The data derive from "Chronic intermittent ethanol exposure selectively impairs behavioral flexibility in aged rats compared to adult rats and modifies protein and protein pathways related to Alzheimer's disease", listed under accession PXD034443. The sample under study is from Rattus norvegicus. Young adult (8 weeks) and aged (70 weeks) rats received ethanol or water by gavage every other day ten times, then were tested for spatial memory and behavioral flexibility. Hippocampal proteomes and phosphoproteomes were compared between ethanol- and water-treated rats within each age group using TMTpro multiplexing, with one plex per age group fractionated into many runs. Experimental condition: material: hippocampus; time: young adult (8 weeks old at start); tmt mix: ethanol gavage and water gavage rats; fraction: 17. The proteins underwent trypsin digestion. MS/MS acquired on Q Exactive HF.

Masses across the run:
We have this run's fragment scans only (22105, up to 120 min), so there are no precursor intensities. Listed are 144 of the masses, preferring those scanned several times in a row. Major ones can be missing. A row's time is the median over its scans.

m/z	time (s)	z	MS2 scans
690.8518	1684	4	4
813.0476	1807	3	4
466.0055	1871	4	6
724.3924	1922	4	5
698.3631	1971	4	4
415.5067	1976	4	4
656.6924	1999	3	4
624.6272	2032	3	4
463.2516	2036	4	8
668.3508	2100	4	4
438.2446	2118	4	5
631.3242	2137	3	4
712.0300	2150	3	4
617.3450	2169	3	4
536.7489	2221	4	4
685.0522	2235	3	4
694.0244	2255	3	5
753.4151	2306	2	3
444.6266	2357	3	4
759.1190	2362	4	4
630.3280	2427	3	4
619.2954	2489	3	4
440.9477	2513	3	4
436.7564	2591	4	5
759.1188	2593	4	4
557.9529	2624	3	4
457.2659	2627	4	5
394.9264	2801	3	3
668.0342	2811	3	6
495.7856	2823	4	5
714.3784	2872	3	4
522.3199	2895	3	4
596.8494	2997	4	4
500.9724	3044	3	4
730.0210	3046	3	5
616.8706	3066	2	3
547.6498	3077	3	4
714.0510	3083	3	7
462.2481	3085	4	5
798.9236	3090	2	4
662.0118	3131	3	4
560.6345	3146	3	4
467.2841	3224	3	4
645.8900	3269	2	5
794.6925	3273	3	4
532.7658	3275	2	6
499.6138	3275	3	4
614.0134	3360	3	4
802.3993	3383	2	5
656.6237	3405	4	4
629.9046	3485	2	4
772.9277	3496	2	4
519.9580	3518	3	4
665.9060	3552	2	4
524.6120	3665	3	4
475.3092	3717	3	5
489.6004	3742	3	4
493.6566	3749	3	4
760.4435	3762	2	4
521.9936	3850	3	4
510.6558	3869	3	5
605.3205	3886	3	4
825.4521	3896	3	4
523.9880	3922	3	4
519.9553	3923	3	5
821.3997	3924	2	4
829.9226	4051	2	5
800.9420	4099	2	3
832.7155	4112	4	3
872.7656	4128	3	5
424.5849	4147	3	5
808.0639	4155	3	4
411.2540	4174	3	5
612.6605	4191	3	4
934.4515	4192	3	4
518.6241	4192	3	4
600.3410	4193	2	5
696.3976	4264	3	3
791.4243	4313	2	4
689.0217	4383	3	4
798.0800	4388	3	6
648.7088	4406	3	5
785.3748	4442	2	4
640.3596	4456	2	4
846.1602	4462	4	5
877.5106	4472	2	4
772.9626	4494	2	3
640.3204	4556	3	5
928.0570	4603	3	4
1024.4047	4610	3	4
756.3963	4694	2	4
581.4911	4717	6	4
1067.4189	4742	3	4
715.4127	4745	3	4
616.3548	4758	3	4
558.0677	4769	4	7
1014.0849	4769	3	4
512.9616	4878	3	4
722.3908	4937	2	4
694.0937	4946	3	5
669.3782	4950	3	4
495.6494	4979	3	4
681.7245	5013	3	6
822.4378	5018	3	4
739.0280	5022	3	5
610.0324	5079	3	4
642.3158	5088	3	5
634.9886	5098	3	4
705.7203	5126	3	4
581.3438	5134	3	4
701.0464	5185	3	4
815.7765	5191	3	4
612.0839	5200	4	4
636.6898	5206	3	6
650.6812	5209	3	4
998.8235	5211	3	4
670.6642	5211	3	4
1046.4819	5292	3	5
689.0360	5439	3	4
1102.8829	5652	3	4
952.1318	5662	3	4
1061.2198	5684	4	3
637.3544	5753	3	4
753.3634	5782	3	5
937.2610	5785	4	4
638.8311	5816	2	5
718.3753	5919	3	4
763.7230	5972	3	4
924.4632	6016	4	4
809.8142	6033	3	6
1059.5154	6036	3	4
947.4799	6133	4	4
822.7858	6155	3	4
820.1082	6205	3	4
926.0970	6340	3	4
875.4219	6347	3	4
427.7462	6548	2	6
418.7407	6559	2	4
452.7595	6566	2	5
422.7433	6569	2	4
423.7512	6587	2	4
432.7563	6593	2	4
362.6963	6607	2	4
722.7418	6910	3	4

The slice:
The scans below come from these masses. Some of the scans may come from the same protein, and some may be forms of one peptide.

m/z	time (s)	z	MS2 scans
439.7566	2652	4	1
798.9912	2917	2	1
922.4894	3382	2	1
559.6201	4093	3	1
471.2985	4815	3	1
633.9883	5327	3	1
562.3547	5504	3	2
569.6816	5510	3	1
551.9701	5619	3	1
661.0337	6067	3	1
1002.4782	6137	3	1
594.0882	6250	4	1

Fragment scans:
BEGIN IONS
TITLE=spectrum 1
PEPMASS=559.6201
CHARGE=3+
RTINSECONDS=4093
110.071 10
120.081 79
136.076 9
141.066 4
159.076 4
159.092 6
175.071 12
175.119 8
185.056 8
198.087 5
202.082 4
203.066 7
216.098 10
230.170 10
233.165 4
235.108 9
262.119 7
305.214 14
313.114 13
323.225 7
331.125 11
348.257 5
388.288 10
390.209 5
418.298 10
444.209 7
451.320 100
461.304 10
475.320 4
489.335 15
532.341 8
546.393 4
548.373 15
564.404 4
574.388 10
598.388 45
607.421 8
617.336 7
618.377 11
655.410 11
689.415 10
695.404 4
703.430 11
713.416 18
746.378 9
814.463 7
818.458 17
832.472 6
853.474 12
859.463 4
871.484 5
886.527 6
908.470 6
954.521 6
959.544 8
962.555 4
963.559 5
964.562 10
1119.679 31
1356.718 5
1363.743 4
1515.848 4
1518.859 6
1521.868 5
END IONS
Best match: DSQLFNTGTDFK[+304.2071]
How sure: 99%
Alternative assignments: none close
Assigned peaks: 120.081 = immonium F | 141.066 = internal TG-H2O | 159.076 = internal TG | 175.071 = a2 | 185.056 = b2-H2O | 198.087 = internal SQ-H2O | 203.066 = b2 | 216.098 = internal SQ | 262.119 = internal FN | 305.214 = whole tag | 313.114 = b3-H2O | 331.125 = b3 | 444.209 = b4 | 451.320 = y1 | 598.388 = y2 | 695.404 = y3-H2O | 713.416 = y3 | 814.463 = y4 | 853.474 = y5-H2O | 871.484 = y5 | 954.521 = y6-H2O

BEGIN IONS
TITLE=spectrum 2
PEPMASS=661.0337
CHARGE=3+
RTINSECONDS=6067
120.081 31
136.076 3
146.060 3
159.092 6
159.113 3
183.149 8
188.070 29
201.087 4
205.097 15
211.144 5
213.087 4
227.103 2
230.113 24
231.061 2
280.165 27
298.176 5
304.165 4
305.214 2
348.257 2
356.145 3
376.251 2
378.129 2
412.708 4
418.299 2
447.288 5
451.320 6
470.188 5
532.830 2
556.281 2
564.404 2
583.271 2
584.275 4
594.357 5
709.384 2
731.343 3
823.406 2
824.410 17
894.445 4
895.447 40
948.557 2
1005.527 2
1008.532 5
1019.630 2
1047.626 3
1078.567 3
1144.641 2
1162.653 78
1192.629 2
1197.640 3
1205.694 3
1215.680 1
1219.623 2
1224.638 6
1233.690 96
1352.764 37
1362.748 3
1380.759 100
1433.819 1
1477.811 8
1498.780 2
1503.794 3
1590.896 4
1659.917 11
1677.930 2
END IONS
Best match: [+304.2071]-GRPVSFVDAFPLSVW
How sure: 99%
Alternative assignments: none close
Assigned peaks: 120.081 = immonium F | 159.092 = immonium W | 183.149 = internal PL-CO | 205.097 = y1 | 211.144 = internal PL | 280.165 = internal PLS-H2O | 298.176 = internal PLS | 304.165 = y2 | 305.214 = whole tag | 948.557 = b6 | 1019.630 = a7 | 1047.626 = b7 | 1144.641 = b8-H2O | 1162.653 = b8 | 1205.694 = a9 | 1215.680 = b9-H2O | 1233.690 = b9 | 1352.764 = a10 | 1362.748 = b10-H2O | 1380.759 = b10 | 1477.811 = b11 | 1590.896 = b12 | 1659.917 = b13-H2O | 1677.930 = b13

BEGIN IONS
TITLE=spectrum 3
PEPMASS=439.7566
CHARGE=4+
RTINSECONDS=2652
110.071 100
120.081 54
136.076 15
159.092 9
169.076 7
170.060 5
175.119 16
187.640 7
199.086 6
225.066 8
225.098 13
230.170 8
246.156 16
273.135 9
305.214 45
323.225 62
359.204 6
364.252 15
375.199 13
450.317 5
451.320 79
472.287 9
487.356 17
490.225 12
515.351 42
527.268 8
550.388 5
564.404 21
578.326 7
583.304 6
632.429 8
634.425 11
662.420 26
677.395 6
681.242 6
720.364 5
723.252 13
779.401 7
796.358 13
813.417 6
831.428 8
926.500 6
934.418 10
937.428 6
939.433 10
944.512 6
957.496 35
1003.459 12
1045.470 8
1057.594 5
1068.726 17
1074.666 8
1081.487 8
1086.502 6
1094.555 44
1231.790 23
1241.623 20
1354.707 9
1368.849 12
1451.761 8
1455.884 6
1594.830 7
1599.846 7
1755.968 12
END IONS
Best match: [+304.2071]-NSSHTLLQVLSPR
How sure: 99%
Alternative assignments: none close
Assigned peaks: 110.071 = immonium H | 175.119 = y1 | 305.214 = whole tag | 359.204 = y3 | 472.287 = y4 | 813.417 = b5-H2O | 831.428 = b5 | 926.500 = b6-H2O | 944.512 = b6 | 1057.594 = b7

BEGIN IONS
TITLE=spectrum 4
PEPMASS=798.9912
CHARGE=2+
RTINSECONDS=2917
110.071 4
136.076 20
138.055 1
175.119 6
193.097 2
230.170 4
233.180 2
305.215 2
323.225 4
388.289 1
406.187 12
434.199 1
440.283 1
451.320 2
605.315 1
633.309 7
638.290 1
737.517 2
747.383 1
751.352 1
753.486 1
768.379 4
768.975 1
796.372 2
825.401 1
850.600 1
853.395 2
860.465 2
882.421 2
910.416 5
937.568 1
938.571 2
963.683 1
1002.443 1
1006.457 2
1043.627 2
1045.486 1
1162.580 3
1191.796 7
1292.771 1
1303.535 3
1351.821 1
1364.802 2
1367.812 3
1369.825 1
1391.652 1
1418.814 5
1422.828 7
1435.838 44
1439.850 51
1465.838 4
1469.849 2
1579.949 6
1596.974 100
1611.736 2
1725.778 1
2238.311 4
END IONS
Best match: [+304.2071]-K[+304.2071]LILDC[+57.0215]AR
How sure: 90%
Alternative assignments: none close
Assigned peaks: 175.119 = y1 | 305.215 = whole tag | 406.187 = y3 | 737.517 = b1 | 747.383 = y6 | 850.600 = b2 | 860.465 = y7 | 963.683 = b3 | 1191.796 = b5 | 1351.821 = b6 | 1596.974 = precursor

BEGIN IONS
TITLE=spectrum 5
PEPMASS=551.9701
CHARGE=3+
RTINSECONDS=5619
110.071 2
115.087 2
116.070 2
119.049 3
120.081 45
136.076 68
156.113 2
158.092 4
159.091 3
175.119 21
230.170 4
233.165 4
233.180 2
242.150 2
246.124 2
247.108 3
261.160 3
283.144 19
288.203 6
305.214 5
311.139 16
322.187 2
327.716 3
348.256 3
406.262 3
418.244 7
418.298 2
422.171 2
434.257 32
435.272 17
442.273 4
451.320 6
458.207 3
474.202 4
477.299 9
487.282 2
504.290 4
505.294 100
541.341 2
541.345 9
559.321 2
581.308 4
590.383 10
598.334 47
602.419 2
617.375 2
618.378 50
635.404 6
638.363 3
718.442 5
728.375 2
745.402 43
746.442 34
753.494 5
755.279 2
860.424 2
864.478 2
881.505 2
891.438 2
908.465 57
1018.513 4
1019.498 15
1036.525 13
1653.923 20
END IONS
Best match: [+304.2071]-EALQYFYFLR
How sure: 99%
Alternative assignments: none close
Assigned peaks: 120.081 = immonium F | 136.076 = immonium Y | 158.092 = y1-NH3 | 175.119 = y1 | 233.165 = internal FL-CO | 242.150 = internal LQ | 261.160 = internal FL | 283.144 = internal YF-CO | 288.203 = y2 | 305.214 = whole tag | 311.139 = internal YF | 406.262 = a1 | 418.244 = y3-NH3 | 434.257 = b1 | 435.272 = y3 | 458.207 = internal FYF | 474.202 = internal YFY | 477.299 = a2 | 487.282 = b2-H2O | 505.294 = b2 | 581.308 = y4-NH3 | 590.383 = a3 | 598.334 = y4 | 618.378 = b3 | 718.442 = a4 | 728.375 = y5-NH3 | 745.402 = y5 | 746.442 = b4 | 891.438 = y6-NH3 | 908.465 = y6 | 1019.498 = y7-NH3 | 1036.525 = y7

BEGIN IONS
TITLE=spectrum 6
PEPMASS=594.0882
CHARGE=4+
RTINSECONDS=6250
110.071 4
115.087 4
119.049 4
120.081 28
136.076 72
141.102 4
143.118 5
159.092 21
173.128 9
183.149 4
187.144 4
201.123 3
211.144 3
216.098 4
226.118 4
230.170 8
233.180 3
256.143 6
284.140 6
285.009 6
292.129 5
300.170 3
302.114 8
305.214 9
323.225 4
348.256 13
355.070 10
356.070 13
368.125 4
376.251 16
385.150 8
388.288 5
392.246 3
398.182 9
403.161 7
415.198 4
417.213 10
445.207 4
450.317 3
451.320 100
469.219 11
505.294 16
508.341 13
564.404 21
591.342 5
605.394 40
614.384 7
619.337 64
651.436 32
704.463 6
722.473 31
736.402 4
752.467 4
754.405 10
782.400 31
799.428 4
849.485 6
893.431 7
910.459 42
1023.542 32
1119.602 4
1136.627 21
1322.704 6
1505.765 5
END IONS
Best match: [+304.2071]-AENYQLLWDTIASLK[+304.2071]
How sure: 99%
Alternative assignments: none close
Assigned peaks: 136.076 = immonium Y | 159.092 = immonium W | 173.128 = internal SL-CO | 201.123 = internal SL | 292.129 = internal YQ | 300.170 = internal LW | 302.114 = internal WD | 305.214 = whole tag | 348.256 = a1 | 376.251 = b1 | 385.150 = internal WDT-H2O | 403.161 = internal WDT | 415.198 = internal LWD | 451.320 = y1 | 505.294 = b2 | 564.404 = y2 | 591.342 = a3 | 619.337 = b3 | 651.436 = y3 | 704.463 = y4-H2O | 722.473 = y4 | 754.405 = a4 | 782.400 = b4 | 893.431 = b5-NH3 | 910.459 = b5 | 1023.542 = b6 | 1119.602 = b7-NH3 | 1136.627 = b7 | 1322.704 = b8

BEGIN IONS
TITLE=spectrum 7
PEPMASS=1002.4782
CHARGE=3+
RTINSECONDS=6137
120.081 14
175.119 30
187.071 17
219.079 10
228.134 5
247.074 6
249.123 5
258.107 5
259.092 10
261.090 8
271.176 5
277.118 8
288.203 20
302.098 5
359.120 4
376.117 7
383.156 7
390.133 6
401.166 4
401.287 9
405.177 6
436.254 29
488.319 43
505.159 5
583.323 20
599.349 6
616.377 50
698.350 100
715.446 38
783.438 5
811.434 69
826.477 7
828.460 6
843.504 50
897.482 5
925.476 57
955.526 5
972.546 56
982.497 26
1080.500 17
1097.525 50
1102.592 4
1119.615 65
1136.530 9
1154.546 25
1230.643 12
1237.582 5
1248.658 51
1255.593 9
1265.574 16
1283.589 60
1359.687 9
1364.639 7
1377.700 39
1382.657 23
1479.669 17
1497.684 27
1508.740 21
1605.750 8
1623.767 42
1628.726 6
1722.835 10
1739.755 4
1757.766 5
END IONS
Best match: [+304.2071]-MFDLNGDGEVDMEEFEQVQSIIR
How sure: 99%
Alternative assignments: none close
Assigned peaks: 120.081 = immonium F | 175.119 = y1 | 187.071 = internal GE | 219.079 = internal DM-CO | 228.134 = internal LN | 247.074 = internal DM | 249.123 = internal EF-CO | 258.107 = internal EQ | 259.092 = internal EE | 261.090 = internal ME | 271.176 = y2-NH3 | 277.118 = internal EF | 288.203 = y2 | 302.098 = internal DGE | 359.120 = internal GDGE | 376.117 = internal DME | 390.133 = internal MEE | 401.166 = internal DGEV | 401.287 = y3 | 405.177 = internal FEQ | 436.254 = b1 | 488.319 = y4 | 505.159 = internal DMEE | 583.323 = b2 | 599.349 = y5-NH3 | 616.377 = y5 | 698.350 = b3 | 715.446 = y6 | 783.438 = a4 | 811.434 = b4 | 826.477 = y7-NH3 | 843.504 = y7 | 897.482 = a5 | 925.476 = b5 | 955.526 = y8-NH3 | 972.546 = y8 | 982.497 = b6 | 1080.500 = b7-NH3 | 1097.525 = b7 | 1102.592 = y9-NH3 | 1119.615 = y9 | 1136.530 = b8-H2O | 1154.546 = b8 | 1230.643 = y10-H2O | 1248.658 = y10 | 1255.593 = a9 | 1265.574 = b9-H2O | 1283.589 = b9 | 1359.687 = y11-H2O | 1364.639 = b10-H2O | 1377.700 = y11 | 1382.657 = b10 | 1479.669 = b11-H2O | 1497.684 = b11 | 1508.740 = y12 | 1605.750 = y13-H2O | 1623.767 = y13 | 1628.726 = b12 | 1722.835 = y14 | 1739.755 = b13-H2O | 1757.766 = b13

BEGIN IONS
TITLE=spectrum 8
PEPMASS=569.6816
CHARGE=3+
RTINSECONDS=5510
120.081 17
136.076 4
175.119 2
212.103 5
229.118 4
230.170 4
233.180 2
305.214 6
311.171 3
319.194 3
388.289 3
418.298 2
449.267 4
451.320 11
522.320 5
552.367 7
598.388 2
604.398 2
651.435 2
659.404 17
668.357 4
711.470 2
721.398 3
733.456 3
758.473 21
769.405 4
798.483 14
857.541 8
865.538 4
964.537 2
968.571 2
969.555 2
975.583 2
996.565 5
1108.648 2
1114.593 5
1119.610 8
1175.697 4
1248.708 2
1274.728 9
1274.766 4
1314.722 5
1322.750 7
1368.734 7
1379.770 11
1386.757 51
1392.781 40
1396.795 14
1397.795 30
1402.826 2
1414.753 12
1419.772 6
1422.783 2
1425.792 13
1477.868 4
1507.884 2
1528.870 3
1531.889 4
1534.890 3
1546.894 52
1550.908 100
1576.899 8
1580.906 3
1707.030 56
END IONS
Best match: [+304.2071]-QVTVLELFK[+304.2071] with a sodium ion in place of a proton (+21.982 Da); the site is not settled
How sure: 40%
Alternative assignments: something unlisted 60%
Assigned peaks: 120.081 = immonium F | 305.214 = whole tag | 451.320 = y1 | 598.388 = y2 | 711.470 = y3 | 968.571 = a6 | 975.583 = y5 | 996.565 = b6 | 1175.697 = y7 | 1274.766 = y8 | 1707.030 = precursor

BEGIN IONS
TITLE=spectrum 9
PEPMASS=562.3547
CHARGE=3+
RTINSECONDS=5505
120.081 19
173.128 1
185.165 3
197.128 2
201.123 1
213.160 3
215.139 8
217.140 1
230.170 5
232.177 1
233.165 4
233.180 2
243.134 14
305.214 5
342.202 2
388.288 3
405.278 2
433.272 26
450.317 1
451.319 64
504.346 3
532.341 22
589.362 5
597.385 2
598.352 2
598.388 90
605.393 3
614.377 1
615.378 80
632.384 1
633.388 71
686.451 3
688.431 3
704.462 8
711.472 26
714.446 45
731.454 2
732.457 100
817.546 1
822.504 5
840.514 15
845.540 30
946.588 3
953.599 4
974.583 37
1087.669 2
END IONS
Best match: [+304.2071]-QVTVLELFK[+304.2071]
How sure: 99%
Alternative assignments: none close
Assigned peaks: 120.081 = immonium F | 173.128 = internal VT-CO | 185.165 = internal VL-CO | 201.123 = internal VT | 213.160 = internal VL | 215.139 = internal LE-CO | 243.134 = internal LE | 305.214 = whole tag | 342.202 = internal VLE | 405.278 = a1 | 433.272 = b1 | 451.319 = y1 | 504.346 = a2 | 532.341 = b2 | 598.388 = y2 | 605.393 = a3 | 615.378 = b3-H2O | 633.388 = b3 | 704.462 = a4 | 711.472 = y3 | 714.446 = b4-H2O | 732.457 = b4 | 817.546 = a5 | 822.504 = y4-H2O | 840.514 = y4 | 845.540 = b5 | 946.588 = a6 | 953.599 = y5 | 974.583 = b6 | 1087.669 = b7

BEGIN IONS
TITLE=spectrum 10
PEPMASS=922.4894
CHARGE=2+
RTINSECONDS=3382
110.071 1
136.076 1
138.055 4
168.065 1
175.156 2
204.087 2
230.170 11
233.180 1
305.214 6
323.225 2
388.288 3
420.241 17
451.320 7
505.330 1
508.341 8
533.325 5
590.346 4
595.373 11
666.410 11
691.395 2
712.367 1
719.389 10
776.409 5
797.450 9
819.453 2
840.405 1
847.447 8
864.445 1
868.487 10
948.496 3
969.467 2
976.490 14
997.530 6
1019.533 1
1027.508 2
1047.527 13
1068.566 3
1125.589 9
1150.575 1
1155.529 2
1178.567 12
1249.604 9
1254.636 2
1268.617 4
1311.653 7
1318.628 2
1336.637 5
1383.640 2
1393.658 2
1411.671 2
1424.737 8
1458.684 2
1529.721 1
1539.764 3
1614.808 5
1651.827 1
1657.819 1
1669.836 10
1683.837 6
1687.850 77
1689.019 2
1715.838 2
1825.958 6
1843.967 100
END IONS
Best match: [+304.2071]-DLGEGAEAMASGK[+304.2071]
How sure: 99%
Alternative assignments: none close
Assigned peaks: 305.214 = whole tag | 420.241 = b1 | 451.320 = y1 | 505.330 = a2 | 508.341 = y2 | 533.325 = b2 | 590.346 = b3 | 595.373 = y3 | 666.410 = y4 | 691.395 = a4 | 719.389 = b4 | 776.409 = b5 | 797.450 = y5 | 819.453 = a6 | 847.447 = b6 | 868.487 = y6 | 948.496 = a7 | 976.490 = b7 | 997.530 = y7 | 1019.533 = a8 | 1047.527 = b8 | 1068.566 = y8 | 1125.589 = y9 | 1150.575 = a9 | 1178.567 = b9 | 1249.604 = b10 | 1254.636 = y10 | 1311.653 = y11 | 1318.628 = b11-H2O | 1336.637 = b11 | 1393.658 = b12 | 1424.737 = y12 | 1843.967 = precursor

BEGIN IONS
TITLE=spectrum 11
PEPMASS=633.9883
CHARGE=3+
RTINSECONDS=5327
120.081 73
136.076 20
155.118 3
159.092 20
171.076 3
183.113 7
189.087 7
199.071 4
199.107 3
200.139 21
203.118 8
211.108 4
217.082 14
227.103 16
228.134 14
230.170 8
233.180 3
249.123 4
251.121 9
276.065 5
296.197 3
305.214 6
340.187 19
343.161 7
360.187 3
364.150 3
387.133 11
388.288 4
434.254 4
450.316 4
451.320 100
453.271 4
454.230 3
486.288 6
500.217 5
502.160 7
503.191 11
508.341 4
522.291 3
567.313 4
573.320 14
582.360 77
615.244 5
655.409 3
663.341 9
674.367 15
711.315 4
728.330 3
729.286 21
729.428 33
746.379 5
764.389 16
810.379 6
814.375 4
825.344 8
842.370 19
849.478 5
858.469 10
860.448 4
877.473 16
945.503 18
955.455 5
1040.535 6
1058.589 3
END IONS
Best match: NLDC[+57.0215]PELISEFMK[+304.2071]
How sure: 99%
Alternative assignments: none close
Assigned peaks: 120.081 = immonium F | 189.087 = internal SE-CO | 199.071 = internal SE-H2O | 199.107 = internal PE-CO | 200.139 = a2 | 211.108 = b2-NH3 | 217.082 = internal SE | 227.103 = internal PE | 228.134 = b2 | 276.065 = internal DC[+57.0215] | 305.214 = whole tag | 340.187 = internal PEL | 343.161 = b3 | 364.150 = internal SEF | 387.133 = internal C[+57.0215]PE | 451.320 = y1 | 453.271 = internal PELI | 500.217 = internal C[+57.0215]PEL | 502.160 = internal DC[+57.0215]PE | 503.191 = b4 | 582.360 = y2 | 729.286 = b6 | 729.428 = y3 | 814.375 = a7 | 825.344 = b7-NH3 | 842.370 = b7 | 858.469 = y4 | 945.503 = y5 | 955.455 = b8 | 1058.589 = y6

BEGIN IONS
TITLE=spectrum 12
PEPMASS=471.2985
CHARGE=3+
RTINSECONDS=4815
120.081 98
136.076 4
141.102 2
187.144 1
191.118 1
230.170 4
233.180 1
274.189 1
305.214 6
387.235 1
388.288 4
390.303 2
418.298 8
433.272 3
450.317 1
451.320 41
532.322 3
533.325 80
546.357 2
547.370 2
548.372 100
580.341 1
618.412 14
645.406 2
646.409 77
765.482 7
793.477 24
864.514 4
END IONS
Best match: [+304.2071]-LDIFAPK[+304.2071]
How sure: 99%
Alternative assignments: none close
Assigned peaks: 120.081 = immonium F | 305.214 = whole tag | 390.303 = a1 | 418.298 = b1 | 451.320 = y1 | 533.325 = b2 | 548.372 = y2 | 618.412 = a3 | 646.409 = b3 | 765.482 = a4 | 793.477 = b4 | 864.514 = b5

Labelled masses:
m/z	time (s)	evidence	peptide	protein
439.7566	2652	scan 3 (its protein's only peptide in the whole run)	[+304.2071]-NSSHTLLQVLSPR	Kdm5a (rests on one peptide)
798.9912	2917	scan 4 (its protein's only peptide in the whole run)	[+304.2071]-K[+304.2071]LILDC[+57.0215]AR	Tkt (rests on one peptide)
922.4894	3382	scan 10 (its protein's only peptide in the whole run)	[+304.2071]-DLGEGAEAMASGK[+304.2071]	Clic6 (rests on one peptide)
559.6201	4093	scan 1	DSQLFNTGTDFK[+304.2071]	Bltp3b
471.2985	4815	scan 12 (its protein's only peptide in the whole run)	[+304.2071]-LDIFAPK[+304.2071]	Slc35e3 (rests on one peptide)
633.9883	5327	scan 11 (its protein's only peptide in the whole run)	NLDC[+57.0215]PELISEFMK[+304.2071]	Cbx5 (rests on one peptide)
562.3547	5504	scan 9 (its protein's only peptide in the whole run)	[+304.2071]-QVTVLELFK[+304.2071]	Slc2a3 (rests on one peptide)
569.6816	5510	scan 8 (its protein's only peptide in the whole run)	[+304.2071]-QVTVLELFK[+304.2071] and a sodium ion in place of a proton (+21.982 Da), position not fixed by the fragments (only a guess)	Slc2a3, if the peptide is right (rests on one peptide)
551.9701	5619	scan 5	[+304.2071]-EALQYFYFLR	Nup93
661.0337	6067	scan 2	[+304.2071]-GRPVSFVDAFPLSVW	Bltp3b
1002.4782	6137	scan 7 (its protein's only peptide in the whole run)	[+304.2071]-MFDLNGDGEVDMEEFEQVQSIIR	Micu1 (rests on one peptide)
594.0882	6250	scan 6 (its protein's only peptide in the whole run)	[+304.2071]-AENYQLLWDTIASLK[+304.2071]	Dlg2 (rests on one peptide)

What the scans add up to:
- Scans 1 and 2: 2 peptides of Similar to CG31653-PA, isoform CRA_a (Bltp3b, A6IFS5). These scans cover residues 713-727 and 1359-1370 of its 1467 residues.